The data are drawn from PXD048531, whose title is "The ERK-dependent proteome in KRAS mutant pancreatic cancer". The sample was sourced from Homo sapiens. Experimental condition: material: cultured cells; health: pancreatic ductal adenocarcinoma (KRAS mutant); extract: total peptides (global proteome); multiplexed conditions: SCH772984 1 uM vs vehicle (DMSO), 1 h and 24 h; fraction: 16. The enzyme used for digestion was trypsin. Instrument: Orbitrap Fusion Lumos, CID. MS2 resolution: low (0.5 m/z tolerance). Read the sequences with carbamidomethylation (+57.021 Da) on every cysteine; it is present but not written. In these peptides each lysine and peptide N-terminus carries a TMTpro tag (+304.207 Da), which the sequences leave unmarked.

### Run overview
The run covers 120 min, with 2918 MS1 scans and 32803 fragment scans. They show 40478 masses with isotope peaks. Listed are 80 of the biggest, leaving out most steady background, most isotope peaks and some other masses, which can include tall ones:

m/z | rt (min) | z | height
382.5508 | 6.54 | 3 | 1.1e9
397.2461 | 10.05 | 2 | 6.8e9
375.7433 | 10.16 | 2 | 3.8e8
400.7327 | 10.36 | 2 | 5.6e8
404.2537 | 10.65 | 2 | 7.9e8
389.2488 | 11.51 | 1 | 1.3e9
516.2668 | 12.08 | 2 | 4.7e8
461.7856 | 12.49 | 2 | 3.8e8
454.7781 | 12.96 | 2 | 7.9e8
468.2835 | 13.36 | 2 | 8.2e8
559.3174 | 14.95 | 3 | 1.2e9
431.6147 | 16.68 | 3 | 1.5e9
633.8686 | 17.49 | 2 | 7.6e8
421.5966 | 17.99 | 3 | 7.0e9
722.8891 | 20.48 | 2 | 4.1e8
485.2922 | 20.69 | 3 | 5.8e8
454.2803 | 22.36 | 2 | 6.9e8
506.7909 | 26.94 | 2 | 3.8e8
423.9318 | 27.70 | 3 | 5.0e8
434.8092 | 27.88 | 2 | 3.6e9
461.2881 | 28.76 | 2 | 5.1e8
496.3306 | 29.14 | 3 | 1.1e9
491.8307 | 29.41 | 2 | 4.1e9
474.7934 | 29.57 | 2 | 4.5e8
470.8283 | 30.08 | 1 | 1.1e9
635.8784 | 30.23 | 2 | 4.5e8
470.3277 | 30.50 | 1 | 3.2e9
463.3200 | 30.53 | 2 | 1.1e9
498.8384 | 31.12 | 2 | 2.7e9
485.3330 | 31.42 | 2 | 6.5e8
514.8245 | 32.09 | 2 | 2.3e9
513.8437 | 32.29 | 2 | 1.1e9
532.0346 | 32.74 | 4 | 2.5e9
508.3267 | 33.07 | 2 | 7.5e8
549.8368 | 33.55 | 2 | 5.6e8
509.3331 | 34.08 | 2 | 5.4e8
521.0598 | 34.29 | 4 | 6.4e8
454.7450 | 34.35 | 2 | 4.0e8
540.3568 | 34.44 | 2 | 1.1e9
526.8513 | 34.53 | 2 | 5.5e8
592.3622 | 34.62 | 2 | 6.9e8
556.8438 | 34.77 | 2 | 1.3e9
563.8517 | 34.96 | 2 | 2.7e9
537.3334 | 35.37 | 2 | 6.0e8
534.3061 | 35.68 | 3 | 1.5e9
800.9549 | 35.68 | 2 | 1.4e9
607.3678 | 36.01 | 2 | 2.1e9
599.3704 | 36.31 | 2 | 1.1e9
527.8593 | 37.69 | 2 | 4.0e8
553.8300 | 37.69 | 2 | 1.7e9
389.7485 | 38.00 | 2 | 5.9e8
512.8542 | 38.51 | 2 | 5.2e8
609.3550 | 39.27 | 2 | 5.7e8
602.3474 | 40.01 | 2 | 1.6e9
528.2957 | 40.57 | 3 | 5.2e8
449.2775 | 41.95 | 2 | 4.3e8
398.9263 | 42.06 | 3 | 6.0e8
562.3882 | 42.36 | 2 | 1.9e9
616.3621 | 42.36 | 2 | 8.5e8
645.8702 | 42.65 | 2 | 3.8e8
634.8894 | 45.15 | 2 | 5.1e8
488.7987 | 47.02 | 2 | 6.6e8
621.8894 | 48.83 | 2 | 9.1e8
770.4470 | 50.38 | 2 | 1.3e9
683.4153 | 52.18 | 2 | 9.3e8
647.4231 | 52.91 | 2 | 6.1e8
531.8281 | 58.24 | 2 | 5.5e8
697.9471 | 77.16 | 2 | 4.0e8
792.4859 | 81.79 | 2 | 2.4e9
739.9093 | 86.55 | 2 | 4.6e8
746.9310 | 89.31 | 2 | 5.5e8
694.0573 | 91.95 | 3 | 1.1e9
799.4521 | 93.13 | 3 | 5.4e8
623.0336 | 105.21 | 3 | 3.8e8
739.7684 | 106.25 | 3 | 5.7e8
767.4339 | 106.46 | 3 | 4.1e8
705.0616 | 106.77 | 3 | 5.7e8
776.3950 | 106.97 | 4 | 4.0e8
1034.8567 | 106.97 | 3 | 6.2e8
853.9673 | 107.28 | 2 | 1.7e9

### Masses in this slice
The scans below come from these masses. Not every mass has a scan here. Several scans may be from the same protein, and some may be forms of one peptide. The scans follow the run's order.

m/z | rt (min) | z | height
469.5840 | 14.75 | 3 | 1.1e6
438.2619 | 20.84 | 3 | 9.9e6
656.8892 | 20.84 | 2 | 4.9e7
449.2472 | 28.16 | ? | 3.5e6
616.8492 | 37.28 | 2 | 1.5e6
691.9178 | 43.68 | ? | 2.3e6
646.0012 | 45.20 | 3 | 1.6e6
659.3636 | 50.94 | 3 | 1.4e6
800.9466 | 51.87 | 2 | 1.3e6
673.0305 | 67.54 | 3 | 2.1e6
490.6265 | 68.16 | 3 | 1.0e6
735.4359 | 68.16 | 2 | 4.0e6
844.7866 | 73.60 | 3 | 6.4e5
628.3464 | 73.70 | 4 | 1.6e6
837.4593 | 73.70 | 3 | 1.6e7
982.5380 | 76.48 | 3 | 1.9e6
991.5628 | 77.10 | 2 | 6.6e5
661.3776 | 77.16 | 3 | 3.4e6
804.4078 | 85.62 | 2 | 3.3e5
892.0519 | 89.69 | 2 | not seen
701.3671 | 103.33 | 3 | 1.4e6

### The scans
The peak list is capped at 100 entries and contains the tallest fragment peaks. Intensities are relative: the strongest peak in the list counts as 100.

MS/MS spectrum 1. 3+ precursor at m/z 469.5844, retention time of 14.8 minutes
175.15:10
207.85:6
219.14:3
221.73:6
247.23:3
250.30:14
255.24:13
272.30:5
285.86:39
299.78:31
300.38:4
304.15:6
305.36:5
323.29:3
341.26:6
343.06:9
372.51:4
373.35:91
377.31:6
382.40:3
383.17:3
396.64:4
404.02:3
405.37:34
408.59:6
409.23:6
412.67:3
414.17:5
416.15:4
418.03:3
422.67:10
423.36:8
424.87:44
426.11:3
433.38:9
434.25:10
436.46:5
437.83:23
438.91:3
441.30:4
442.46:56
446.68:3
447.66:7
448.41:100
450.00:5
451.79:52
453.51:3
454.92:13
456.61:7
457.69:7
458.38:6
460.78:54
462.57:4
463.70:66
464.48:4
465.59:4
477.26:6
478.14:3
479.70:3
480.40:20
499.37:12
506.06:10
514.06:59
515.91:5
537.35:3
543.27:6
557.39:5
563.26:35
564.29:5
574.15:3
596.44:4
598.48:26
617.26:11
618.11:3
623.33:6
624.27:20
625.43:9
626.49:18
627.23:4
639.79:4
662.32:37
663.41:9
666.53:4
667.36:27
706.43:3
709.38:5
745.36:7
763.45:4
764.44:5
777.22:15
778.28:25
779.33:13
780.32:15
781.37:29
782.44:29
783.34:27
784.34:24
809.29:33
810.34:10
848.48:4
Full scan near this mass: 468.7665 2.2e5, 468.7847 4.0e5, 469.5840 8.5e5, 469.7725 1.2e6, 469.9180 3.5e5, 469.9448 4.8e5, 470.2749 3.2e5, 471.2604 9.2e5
Ion assignments: [(175.15, "y1"), (377.31, "y3"), (448.41, "y4"), (563.26, "y5"), (662.32, "y6"), (809.29, "y7"), (405.37, "y7++"), (454.92, "y8++"), (442.46, "b1"), (499.37, "b2"), (250.30, "b2++"), (598.48, "b3"), (299.78, "b3++"), (745.36, "b4"), (373.35, "b4++"), (422.67, "b5++"), (480.40, "b6++"), (617.26, "b9++"), (463.70, "p-H2O+++"), (564.29, "y5 M+1"), (663.41, "y6 M+1"), (810.34, "y7 M+1")]
Likeliest peptide: HGVM(+15.99)VDATTR (0.99)

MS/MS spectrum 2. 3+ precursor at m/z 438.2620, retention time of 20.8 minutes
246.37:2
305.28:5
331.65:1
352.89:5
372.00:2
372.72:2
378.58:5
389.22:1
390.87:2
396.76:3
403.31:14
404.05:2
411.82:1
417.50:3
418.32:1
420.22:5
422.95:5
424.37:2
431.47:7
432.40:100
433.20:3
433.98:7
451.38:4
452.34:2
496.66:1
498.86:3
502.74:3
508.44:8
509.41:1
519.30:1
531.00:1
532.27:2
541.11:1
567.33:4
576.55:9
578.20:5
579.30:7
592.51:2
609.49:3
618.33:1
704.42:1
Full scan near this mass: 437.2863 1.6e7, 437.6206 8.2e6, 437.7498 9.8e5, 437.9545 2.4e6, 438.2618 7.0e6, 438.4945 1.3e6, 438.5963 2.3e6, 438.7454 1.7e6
Ion assignments: [(451.38, "y1"), (508.44, "y2"), (609.49, "y3"), (352.89, "b4++"), (403.31, "b5++"), (509.41, "y2 M+1")]
Likeliest peptide: EQAATGK (0.85)

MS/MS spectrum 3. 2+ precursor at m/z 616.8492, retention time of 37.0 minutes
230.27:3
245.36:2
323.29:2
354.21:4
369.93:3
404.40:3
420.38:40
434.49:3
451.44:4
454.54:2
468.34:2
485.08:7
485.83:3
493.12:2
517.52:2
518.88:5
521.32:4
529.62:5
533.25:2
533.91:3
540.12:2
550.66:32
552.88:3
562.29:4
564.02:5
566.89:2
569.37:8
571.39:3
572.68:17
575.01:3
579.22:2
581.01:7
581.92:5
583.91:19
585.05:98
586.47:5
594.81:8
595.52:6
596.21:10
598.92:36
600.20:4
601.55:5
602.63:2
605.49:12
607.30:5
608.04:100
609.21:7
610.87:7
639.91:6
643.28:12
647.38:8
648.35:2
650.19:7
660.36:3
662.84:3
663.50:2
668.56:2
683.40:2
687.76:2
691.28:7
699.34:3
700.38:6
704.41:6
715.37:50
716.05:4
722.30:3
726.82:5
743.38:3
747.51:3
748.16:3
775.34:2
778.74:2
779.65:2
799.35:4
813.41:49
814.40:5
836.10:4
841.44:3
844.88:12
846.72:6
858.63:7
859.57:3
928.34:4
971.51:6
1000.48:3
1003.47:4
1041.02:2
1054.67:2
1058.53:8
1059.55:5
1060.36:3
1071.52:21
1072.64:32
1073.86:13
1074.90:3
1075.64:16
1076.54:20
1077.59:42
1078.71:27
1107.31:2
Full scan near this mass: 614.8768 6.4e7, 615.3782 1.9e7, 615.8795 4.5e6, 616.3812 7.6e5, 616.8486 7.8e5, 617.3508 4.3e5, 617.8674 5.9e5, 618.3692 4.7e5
Ion assignments: [(700.38, "y7"), (813.41, "y8"), (420.38, "b1"), (533.25, "b2"), (647.38, "b3"), (704.41, "b4"), (971.51, "b7"), (1058.53, "b8"), (841.44, "b6-NH3"), (608.04, "p-H2O++"), (648.35, "b3 M+1"), (814.40, "y8 M+1"), (1059.55, "b8 M+1")]
Likeliest peptide: DLNGPGLSR (0.85)

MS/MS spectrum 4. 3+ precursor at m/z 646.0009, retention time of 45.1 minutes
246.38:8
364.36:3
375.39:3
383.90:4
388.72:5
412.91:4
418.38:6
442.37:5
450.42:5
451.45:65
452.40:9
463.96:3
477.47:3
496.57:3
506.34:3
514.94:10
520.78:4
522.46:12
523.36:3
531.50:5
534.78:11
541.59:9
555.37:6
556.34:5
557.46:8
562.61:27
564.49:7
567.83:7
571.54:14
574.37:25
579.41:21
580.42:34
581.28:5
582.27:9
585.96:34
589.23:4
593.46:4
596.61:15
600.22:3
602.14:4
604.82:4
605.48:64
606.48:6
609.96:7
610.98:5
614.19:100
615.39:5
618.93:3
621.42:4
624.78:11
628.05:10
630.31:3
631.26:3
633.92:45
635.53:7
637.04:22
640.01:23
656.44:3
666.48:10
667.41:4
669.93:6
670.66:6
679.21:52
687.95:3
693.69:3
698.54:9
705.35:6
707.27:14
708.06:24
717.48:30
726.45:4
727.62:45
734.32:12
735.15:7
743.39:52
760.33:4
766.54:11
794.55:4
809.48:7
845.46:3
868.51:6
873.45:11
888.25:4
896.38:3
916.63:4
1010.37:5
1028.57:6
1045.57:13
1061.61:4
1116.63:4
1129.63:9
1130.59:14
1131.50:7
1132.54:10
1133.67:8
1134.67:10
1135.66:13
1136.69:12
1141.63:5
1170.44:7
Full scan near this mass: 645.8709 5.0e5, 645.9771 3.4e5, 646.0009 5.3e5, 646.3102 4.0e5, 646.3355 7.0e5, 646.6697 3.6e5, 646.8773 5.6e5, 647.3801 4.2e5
Ion assignments: [(451.45, "y1"), (579.41, "y2"), (868.51, "y4"), (605.48, "y7++"), (698.54, "y8++"), (442.37, "b1"), (541.59, "b2"), (727.62, "b3"), (534.78, "b6++"), (679.21, "b8++"), (743.39, "b9++"), (734.32, "b9-H2O++"), (452.40, "y1 M+1")]
Likeliest peptide: HVWPEDCEQK (0.99)

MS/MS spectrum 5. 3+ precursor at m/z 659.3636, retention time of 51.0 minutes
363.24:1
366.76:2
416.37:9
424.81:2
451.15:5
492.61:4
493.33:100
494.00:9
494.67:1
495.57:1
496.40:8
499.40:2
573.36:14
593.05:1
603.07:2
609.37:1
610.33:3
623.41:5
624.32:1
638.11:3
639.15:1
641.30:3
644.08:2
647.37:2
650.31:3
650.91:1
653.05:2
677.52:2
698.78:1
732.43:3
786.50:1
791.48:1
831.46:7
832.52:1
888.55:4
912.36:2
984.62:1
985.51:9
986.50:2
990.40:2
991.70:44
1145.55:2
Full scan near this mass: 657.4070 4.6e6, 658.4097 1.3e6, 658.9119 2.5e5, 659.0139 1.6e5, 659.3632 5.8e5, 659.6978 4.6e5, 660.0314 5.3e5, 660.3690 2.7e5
Ion assignments: [(451.15, "y1"), (623.41, "y3"), (888.55, "y6"), (985.51, "y7"), (493.33, "y7++"), (573.36, "y8++"), (732.43, "b4"), (831.46, "b5"), (416.37, "b5++"), (991.70, "b6"), (496.40, "b6++"), (624.32, "y3 M+1"), (832.52, "b5 M+1"), (986.50, "y7 M+1")]
Likeliest peptide: AVQEVCPPPAGDK (0.99)

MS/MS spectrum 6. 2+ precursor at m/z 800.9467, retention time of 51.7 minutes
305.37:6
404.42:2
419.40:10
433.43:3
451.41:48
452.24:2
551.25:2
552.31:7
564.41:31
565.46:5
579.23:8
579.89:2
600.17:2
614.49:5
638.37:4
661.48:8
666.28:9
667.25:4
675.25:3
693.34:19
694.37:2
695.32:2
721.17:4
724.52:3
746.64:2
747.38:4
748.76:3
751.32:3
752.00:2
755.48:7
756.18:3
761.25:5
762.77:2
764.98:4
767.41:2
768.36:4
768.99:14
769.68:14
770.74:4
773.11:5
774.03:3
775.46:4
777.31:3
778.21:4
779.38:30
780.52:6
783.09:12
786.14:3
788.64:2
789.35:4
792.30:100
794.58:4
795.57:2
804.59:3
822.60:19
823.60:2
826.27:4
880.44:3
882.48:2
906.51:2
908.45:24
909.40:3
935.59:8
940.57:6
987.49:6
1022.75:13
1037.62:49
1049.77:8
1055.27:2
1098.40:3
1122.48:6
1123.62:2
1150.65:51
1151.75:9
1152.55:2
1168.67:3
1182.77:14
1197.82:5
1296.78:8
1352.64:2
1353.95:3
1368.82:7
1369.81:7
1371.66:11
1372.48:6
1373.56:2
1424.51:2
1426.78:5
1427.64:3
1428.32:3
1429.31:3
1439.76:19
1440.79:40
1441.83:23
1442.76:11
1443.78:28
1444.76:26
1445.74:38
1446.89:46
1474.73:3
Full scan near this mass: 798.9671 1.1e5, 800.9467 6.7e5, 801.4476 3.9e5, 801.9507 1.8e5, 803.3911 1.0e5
Ion assignments: [(451.41, "y1"), (564.41, "y2"), (693.34, "y3"), (822.60, "y4"), (935.59, "y5"), (1022.75, "y6"), (1182.77, "y7"), (419.40, "b1"), (579.23, "b2"), (666.28, "b3"), (779.38, "b4"), (908.45, "b5"), (1037.62, "b6"), (1150.65, "b7"), (433.43, "y1-H2O"), (804.59, "y4-H2O"), (551.25, "a2"), (638.37, "a3"), (792.30, "p-H2O++"), (452.24, "y1 M+1"), (565.46, "y2 M+1"), (667.25, "b3 M+1"), (694.37, "y3 M+1"), (780.52, "b4 M+1"), (823.60, "y4 M+1"), (909.40, "b5 M+1"), (1151.75, "b7 M+1")]
Likeliest peptide: NCSIEEIK (0.90) / CNSLEEIK (0.10)

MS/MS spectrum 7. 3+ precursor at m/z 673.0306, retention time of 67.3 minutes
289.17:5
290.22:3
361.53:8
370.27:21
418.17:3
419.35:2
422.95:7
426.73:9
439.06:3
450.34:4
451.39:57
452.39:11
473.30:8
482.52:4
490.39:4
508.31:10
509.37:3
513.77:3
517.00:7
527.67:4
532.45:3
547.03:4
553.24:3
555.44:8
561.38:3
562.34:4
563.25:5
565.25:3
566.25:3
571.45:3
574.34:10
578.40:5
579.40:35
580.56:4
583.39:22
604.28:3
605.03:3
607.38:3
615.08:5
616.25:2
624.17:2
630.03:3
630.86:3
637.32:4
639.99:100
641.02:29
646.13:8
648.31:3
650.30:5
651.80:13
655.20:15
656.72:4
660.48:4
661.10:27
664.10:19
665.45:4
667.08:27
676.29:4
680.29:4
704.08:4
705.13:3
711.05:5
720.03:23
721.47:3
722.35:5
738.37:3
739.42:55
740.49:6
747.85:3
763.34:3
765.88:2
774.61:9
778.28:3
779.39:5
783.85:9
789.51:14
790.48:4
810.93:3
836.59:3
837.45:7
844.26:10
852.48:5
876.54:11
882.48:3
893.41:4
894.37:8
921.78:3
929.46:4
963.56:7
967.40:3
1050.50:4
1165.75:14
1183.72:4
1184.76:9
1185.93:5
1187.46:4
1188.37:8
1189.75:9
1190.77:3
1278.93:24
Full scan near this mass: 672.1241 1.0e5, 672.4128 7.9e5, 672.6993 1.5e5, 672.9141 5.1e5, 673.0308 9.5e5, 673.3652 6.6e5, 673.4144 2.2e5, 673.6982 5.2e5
Ion assignments: [(451.39, "y1"), (579.40, "y2"), (739.42, "y3"), (370.27, "y3++"), (852.48, "y4"), (426.73, "y4++"), (571.45, "y7++"), (563.25, "b2"), (789.51, "b4"), (876.54, "b5"), (963.56, "b6"), (1165.75, "b8"), (583.39, "b8++"), (639.99, "b9++"), (720.03, "b10++"), (561.38, "y2-H2O"), (721.47, "y3-H2O"), (473.30, "b6-H2O++"), (574.34, "b8-H2O++"), (667.08, "p-H2O+++"), (452.39, "y1 M+1"), (580.56, "y2 M+1"), (740.49, "y3 M+1"), (790.48, "b4 M+1")]
Likeliest peptide: EEILSSSDICQK (0.99)

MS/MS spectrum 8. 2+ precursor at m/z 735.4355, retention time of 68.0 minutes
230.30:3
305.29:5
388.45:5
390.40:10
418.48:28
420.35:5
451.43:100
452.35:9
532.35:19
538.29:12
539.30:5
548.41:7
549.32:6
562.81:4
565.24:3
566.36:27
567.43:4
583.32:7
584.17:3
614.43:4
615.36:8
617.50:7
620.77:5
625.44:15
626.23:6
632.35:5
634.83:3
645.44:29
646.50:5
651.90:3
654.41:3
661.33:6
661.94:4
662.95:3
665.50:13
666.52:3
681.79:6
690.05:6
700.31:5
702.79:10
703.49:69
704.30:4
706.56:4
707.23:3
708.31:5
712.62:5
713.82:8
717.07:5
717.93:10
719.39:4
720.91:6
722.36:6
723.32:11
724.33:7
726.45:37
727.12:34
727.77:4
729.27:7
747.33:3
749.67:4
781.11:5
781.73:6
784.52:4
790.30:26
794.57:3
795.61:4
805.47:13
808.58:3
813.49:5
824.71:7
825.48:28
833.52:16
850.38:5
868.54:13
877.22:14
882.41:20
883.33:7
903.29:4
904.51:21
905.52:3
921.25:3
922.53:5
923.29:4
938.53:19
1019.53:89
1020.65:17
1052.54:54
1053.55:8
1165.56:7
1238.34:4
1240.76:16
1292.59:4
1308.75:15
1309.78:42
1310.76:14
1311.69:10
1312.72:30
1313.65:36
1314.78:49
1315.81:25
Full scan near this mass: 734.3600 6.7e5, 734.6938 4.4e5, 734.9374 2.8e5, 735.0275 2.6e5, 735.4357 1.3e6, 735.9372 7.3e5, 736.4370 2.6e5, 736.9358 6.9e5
Ion assignments: [(451.43, "y1"), (566.36, "y2"), (665.50, "y3"), (825.48, "y4"), (938.53, "y5"), (1052.54, "y6"), (418.48, "b1"), (532.35, "b2"), (645.44, "b3"), (805.47, "b4"), (904.51, "b5"), (1019.53, "b6"), (548.41, "y2-H2O"), (390.40, "a1"), (617.50, "a3"), (726.45, "p-H2O++"), (452.35, "y1 M+1"), (567.43, "y2 M+1"), (646.50, "b3 M+1"), (666.52, "y3 M+1"), (905.52, "b5 M+1"), (1020.65, "b6 M+1"), (1053.55, "y6 M+1")]
Likeliest peptide: LNLCVDK (0.99)

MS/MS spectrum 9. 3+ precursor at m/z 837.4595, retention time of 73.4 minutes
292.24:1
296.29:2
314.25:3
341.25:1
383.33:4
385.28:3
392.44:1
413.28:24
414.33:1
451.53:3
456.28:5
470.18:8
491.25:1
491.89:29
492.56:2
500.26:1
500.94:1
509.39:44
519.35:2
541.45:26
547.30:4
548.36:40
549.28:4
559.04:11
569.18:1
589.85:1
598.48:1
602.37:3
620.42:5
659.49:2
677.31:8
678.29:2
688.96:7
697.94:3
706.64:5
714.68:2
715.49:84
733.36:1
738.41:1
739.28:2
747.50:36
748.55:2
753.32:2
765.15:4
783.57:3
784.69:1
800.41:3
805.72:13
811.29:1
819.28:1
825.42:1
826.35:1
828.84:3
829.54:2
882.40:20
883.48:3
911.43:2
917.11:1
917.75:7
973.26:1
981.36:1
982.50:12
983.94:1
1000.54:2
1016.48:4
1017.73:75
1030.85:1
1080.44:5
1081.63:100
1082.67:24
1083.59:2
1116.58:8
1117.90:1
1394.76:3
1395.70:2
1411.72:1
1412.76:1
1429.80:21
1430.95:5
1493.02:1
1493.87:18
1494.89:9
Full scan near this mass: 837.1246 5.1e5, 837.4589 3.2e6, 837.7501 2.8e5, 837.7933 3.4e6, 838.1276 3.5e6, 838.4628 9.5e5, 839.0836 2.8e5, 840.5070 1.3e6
Ion assignments: [(548.36, "y2"), (677.31, "y3"), (1017.73, "y6"), (509.39, "y6++"), (1116.58, "y7"), (559.04, "y7++"), (1429.80, "y10"), (715.49, "y10++"), (765.15, "y11++"), (800.41, "y12++"), (519.35, "b2"), (620.42, "b3"), (783.57, "b4"), (911.43, "b5"), (456.28, "b5++"), (491.89, "b6++"), (1081.63, "b7"), (541.45, "b7++"), (1394.76, "b10"), (697.94, "b10++"), (1493.87, "b11"), (747.50, "b11++"), (917.75, "b14++"), (602.37, "b3-H2O"), (688.96, "b10-H2O++"), (982.50, "b6 or b15++"), (549.28, "y2 M+1"), (678.29, "y3 M+1"), (784.69, "b4 M+1"), (1082.67, "b7 M+1"), (1395.70, "b10 M+1"), (1430.95, "y10 M+1"), (1494.89, "b11 M+1")]
Likeliest peptide: TITYQAVPSEVPNEEPK (0.99)

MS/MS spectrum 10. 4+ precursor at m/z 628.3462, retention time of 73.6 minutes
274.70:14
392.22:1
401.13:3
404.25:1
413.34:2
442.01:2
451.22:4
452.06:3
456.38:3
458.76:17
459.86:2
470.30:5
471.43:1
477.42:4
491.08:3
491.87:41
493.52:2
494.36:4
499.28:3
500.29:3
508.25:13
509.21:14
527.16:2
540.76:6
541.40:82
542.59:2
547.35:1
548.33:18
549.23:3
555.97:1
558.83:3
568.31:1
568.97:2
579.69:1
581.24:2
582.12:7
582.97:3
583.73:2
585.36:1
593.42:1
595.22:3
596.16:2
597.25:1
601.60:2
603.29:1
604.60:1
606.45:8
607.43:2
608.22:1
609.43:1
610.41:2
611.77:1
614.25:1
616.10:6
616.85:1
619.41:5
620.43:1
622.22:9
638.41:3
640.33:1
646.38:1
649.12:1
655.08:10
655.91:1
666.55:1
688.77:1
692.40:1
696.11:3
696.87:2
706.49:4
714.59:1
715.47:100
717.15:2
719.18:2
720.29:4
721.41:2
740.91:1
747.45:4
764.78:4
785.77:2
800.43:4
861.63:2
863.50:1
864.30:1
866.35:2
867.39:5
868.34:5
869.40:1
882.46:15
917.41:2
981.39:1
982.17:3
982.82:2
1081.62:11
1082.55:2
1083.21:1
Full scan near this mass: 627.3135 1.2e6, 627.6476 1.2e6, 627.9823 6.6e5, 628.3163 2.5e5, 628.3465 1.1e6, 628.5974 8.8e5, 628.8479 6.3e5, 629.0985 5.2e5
Same neutral mass as scan 9, in a different charge state and at about the same time. Shared peaks include that scan's b6++, b7, b7++, b11++, y2, y6++, y10++ and y12++.
Ion assignments: [(451.22, "y1"), (548.33, "y2"), (274.70, "y2++"), (509.21, "y6++"), (715.47, "y10++"), (800.43, "y12++"), (491.87, "b6++"), (1081.62, "b7"), (541.40, "b7++"), (747.45, "b11++"), (982.17, "b15++"), (549.23, "y2 M+1"), (1082.55, "b7 M+1")]
Likeliest peptide: TITYQAVPSEVPNEEPK (0.99)

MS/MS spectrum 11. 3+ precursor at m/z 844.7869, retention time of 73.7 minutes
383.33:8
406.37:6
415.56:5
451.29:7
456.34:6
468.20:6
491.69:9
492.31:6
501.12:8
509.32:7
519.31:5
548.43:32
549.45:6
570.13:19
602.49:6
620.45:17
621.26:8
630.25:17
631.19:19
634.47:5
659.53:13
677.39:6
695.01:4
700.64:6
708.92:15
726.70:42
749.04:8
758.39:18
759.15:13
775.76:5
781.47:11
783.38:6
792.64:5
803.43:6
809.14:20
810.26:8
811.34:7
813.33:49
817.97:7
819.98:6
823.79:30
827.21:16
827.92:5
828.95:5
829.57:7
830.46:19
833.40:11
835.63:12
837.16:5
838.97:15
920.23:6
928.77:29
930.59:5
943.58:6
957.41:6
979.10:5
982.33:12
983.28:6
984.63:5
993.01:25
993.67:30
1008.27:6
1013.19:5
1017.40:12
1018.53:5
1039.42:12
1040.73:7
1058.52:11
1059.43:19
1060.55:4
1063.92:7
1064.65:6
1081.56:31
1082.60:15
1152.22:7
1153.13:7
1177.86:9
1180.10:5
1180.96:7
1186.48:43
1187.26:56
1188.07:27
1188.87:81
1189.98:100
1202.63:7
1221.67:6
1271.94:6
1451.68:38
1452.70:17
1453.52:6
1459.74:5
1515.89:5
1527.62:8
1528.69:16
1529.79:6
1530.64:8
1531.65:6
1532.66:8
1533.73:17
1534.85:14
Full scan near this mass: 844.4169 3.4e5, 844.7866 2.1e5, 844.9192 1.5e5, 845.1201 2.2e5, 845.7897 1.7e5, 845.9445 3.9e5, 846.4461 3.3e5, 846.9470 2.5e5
Against scan 9, the neutral mass is about 21.98 Da heavier. The peaks in common include scan 9's b2, b3, b4, b7, y2, y3 and y6. Shifted by that mass, divided by the ion's charge: scan 9's b10++ to 708.92, b11 to 1515.89, b11++ to 758.39, b14++ to 928.77, y10 to 1451.68.
Ion assignments: [(451.29, "y1"), (548.43, "y2"), (677.39, "y3"), (1017.40, "y6"), (634.47, "y8++"), (1451.68, "y10"), (726.70, "y10++"), (406.37, "b1"), (519.31, "b2"), (620.45, "b3"), (783.38, "b4"), (1081.56, "b7"), (708.92, "b10++"), (1515.89, "b11"), (758.39, "b11++"), (928.77, "b14++"), (993.01, "b15++"), (659.53, "y3-H2O"), (1533.73, "y11-NH3"), (838.97, "p-H2O+++"), (549.45, "y2 M+1"), (621.26, "b3 M+1"), (1018.53, "y6 M+1"), (1082.60, "b7 M+1"), (1452.70, "y10 M+1"), (1534.85, "y11-NH3 M+1")]
Likeliest peptide: TITYQAVPSEVPNEEPK, carrying a sodium ion in place of a proton (+21.982 Da) at an undetermined site (0.90)

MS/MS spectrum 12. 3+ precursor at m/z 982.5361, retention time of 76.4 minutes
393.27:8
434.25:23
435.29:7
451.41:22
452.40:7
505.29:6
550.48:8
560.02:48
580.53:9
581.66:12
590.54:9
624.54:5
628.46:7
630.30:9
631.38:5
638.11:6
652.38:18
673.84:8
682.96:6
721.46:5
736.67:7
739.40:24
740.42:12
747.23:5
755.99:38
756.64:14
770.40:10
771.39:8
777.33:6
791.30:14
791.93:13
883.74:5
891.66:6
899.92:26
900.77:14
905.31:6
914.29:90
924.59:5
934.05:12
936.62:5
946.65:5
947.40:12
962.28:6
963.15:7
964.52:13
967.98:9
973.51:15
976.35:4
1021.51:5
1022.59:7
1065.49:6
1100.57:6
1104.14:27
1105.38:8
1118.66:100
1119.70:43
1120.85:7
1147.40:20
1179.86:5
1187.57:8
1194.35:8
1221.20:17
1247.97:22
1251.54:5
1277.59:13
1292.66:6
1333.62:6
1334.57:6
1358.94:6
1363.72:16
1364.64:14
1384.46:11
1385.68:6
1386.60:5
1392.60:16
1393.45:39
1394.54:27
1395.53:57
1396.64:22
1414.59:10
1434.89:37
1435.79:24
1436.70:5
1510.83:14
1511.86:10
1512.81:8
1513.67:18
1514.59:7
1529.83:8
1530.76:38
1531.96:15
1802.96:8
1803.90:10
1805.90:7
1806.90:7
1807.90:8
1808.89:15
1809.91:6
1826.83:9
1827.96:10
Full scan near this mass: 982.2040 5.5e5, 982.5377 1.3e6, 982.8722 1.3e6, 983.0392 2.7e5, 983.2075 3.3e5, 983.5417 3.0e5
Ion assignments: [(451.41, "y1"), (924.59, "y6"), (1021.51, "y7"), (1118.66, "y8"), (560.02, "y8++"), (628.46, "y9++"), (1510.83, "y12"), (755.99, "y12++"), (791.30, "y13++"), (883.74, "y15++"), (934.05, "y16++"), (1104.14, "y19++"), (1221.20, "y21++"), (1277.59, "y22++"), (505.29, "b2"), (652.38, "b3"), (739.40, "b4"), (964.52, "b6"), (914.29, "b15++"), (963.15, "b16++"), (1247.97, "b22++"), (434.25, "y1-NH3"), (1100.57, "y8-H2O"), (721.46, "b4-H2O"), (435.29, "y1-NH3 M+1"), (452.40, "y1 M+1"), (740.42, "b4 M+1"), (1119.70, "y8 M+1"), (1511.86, "y12 M+1")]
Likeliest peptide: SLFSPQN(+0.98)TLAAPTGHPPTSGVEK (0.75)

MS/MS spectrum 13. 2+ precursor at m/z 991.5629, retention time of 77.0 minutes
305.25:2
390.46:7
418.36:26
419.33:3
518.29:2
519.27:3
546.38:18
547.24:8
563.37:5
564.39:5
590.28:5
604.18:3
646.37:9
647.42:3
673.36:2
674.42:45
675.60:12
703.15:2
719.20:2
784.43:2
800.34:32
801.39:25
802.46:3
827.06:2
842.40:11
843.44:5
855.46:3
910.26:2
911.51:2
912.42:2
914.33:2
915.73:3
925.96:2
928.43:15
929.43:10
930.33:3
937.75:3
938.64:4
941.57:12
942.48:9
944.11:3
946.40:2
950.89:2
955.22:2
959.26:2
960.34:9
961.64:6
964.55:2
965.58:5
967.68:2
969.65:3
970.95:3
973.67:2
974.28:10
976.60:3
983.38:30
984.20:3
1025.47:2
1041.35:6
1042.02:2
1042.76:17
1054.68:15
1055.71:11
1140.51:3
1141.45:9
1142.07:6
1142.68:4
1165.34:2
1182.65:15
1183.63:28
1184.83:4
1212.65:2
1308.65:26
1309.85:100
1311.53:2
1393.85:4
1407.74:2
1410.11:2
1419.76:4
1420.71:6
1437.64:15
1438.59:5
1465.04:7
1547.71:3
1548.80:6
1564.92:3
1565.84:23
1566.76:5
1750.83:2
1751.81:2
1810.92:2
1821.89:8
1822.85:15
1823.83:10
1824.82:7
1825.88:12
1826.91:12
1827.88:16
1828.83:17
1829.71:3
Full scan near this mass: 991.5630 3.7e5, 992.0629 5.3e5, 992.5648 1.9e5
Ion assignments: [(519.27, "y4"), (590.28, "y5"), (800.34, "y7"), (928.43, "y8"), (1140.51, "y10"), (1308.65, "y12"), (1564.92, "y14"), (418.36, "b1"), (546.38, "b2"), (674.42, "b3"), (842.40, "b5"), (941.57, "b6"), (1054.68, "b7"), (1182.65, "b8"), (911.51, "y8-NH3"), (1419.76, "y13-NH3"), (1547.71, "y14-NH3"), (518.29, "a2"), (646.37, "a3"), (983.38, "p-NH3++"), (419.33, "b1 M+1"), (547.24, "b2 M+1"), (675.60, "b3 M+1"), (843.44, "b5 M+1"), (929.43, "y8 M+1"), (942.48, "b6 M+1"), (1055.71, "b7 M+1")]
Likeliest peptide: LQQPAVLQPLASCPR (0.99)

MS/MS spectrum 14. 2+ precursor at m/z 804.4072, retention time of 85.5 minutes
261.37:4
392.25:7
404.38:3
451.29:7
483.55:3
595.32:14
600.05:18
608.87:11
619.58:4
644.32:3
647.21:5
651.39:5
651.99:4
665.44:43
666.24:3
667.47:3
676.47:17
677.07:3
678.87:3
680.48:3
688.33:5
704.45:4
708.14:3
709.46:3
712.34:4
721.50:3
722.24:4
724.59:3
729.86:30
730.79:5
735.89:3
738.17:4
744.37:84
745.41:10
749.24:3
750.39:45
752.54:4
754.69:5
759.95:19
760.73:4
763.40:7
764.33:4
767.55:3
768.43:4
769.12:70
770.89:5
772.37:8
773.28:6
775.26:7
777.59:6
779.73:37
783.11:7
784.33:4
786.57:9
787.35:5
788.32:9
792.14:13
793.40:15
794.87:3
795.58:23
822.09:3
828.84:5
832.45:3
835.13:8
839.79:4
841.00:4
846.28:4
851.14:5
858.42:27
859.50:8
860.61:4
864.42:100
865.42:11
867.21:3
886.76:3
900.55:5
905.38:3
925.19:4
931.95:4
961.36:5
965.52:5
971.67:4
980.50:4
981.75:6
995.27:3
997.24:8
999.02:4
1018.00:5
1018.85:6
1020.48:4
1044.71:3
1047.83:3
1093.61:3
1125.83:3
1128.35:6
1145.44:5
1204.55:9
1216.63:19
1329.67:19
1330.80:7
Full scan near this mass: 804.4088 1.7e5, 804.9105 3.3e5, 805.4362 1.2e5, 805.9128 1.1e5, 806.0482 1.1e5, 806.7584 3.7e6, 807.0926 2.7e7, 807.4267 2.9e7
Ion assignments: [(392.25, "y3"), (647.21, "y6"), (744.37, "y7"), (858.42, "y8"), (1204.55, "y11"), (404.38, "b1"), (651.39, "b3"), (750.39, "b4"), (864.42, "b5"), (1216.63, "b9"), (1329.67, "b10"), (795.58, "p-H2O++"), (745.41, "y7 M+1"), (859.50, "y8 M+1"), (865.42, "b5 M+1"), (1330.80, "b10 M+1")]
Likeliest peptide: VCSVNPPSAIEM (0.99)

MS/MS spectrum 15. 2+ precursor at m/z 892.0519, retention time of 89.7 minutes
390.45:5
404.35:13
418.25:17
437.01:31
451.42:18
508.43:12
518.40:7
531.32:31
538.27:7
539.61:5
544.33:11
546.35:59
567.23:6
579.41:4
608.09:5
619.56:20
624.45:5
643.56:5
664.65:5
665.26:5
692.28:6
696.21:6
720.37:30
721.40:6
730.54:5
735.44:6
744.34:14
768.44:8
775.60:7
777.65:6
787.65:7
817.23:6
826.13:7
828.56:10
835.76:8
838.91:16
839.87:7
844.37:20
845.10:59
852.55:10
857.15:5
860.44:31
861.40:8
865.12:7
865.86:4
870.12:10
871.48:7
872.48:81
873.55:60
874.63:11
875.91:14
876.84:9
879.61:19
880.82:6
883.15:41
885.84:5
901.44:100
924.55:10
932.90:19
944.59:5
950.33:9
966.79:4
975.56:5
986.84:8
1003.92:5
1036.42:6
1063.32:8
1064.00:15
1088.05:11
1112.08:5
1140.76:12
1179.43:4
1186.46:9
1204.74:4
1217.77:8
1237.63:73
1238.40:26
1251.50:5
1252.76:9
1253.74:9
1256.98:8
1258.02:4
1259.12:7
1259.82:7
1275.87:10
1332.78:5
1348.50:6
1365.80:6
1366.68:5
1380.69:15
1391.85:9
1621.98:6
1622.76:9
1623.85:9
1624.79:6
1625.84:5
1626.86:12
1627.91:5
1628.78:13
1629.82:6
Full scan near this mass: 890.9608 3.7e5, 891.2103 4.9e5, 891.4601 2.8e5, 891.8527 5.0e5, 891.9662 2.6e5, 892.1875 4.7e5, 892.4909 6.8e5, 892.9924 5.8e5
Ion assignments: [(451.42, "y1"), (508.43, "y2"), (720.37, "y4"), (1140.76, "y8"), (1237.63, "y9"), (619.56, "y9++"), (1365.80, "y10"), (418.25, "b1"), (546.35, "b2"), (643.56, "b3"), (950.33, "b6"), (1275.87, "b9"), (1332.78, "b10"), (518.40, "a2"), (883.15, "p-H2O++"), (721.40, "y4 M+1"), (1366.68, "y10 M+1")]
Likeliest peptide: LQPPPLLPDGK (0.99)

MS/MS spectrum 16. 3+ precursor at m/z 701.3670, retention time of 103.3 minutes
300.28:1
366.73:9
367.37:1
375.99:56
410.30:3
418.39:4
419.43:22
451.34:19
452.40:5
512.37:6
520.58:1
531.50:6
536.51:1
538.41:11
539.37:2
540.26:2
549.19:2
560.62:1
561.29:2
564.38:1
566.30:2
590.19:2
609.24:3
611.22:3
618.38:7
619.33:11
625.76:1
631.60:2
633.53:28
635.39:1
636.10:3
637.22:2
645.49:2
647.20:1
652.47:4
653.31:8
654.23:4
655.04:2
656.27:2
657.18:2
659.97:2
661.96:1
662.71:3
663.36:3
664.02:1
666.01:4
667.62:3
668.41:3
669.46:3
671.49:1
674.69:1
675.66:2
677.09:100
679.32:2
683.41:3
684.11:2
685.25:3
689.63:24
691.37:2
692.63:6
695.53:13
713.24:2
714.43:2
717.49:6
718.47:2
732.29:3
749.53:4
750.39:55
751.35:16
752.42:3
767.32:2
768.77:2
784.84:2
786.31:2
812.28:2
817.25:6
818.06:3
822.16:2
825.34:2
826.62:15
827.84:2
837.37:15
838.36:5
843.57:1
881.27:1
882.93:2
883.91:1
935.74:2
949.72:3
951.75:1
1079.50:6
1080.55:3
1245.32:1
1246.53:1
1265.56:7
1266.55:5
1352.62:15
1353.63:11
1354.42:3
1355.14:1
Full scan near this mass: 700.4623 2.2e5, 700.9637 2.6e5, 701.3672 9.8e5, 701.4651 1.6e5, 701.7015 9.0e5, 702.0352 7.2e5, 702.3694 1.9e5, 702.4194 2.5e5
Ion assignments: [(451.34, "y1"), (538.41, "y2"), (653.31, "y3"), (750.39, "y4"), (375.99, "y4++"), (837.37, "y5"), (419.43, "y5++"), (512.37, "y6++"), (418.39, "b1"), (717.49, "b3"), (1079.50, "b6"), (1265.56, "b7"), (633.53, "b7++"), (1352.62, "b8"), (677.09, "b8++"), (826.62, "b11++"), (732.29, "y4-H2O"), (695.53, "p-H2O+++"), (452.40, "y1 M+1"), (539.37, "y2 M+1"), (654.23, "y3 M+1"), (718.47, "b3 M+1"), (751.35, "y4 M+1"), (838.36, "y5 M+1"), (1080.55, "b6 M+1"), (1266.55, "b7 M+1"), (1353.63, "b8 M+1")]
Likeliest peptide: IIWSCDWSPDSK (0.99)

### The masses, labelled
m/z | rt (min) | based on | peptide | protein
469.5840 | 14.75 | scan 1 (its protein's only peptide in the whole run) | HGVM(+15.99)VDATTR | ANK1 (rests on one peptide)
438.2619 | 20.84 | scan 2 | EQAATGK | EIF2A
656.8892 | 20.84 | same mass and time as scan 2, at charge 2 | EQAATGK | EIF2A
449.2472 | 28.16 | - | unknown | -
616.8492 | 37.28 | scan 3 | DLNGPGLSR | RPRD2
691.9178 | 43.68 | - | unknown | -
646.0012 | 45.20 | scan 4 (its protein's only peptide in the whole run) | HVWPEDCEQK | THNSL1 (rests on one peptide)
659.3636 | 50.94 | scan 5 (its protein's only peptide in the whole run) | AVQEVCPPPAGDK | DDX31 (rests on one peptide)
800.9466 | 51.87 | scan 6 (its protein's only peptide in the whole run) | NCSIEEIK | CAAP1 (rests on one peptide)
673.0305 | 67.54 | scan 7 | EEILSSSDICQK | PMS2
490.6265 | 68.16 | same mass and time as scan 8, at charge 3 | LNLCVDK | ITPRID2
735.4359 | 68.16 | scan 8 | LNLCVDK | ITPRID2
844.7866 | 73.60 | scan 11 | TITYQAVPSEVPNEEPK with a sodium ion in place of a proton (+21.982 Da); the site is not settled | EIF2A
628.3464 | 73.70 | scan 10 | TITYQAVPSEVPNEEPK | EIF2A
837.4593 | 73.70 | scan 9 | TITYQAVPSEVPNEEPK | EIF2A
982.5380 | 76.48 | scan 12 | SLFSPQN(+0.98)TLAAPTGHPPTSGVEK (uncertain) | RPRD2, if the peptide is right
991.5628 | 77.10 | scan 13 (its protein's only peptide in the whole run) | LQQPAVLQPLASCPR | RABGGTA (rests on one peptide)
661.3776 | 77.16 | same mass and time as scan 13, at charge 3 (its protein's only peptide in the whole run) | LQQPAVLQPLASCPR | RABGGTA (rests on one peptide)
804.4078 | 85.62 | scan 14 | VCSVNPPSAIEM | ITPRID2
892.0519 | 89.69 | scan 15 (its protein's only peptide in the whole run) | LQPPPLLPDGK | CCDC9B (rests on one peptide)
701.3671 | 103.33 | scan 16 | IIWSCDWSPDSK | ELP2

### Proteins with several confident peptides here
- Scans 2, 9, 10 and 11: 2 peptides of Eukaryotic translation initiation factor 2A (EIF2A, Q9BY44). These scans cover residues 425-441 and 552-558 of its 585 residues.
- Scans 8 and 14: 2 peptides of Protein ITPRID2 (ITPRID2, P28290). These scans cover residues 302-308 and 900-911 of its 1259 residues.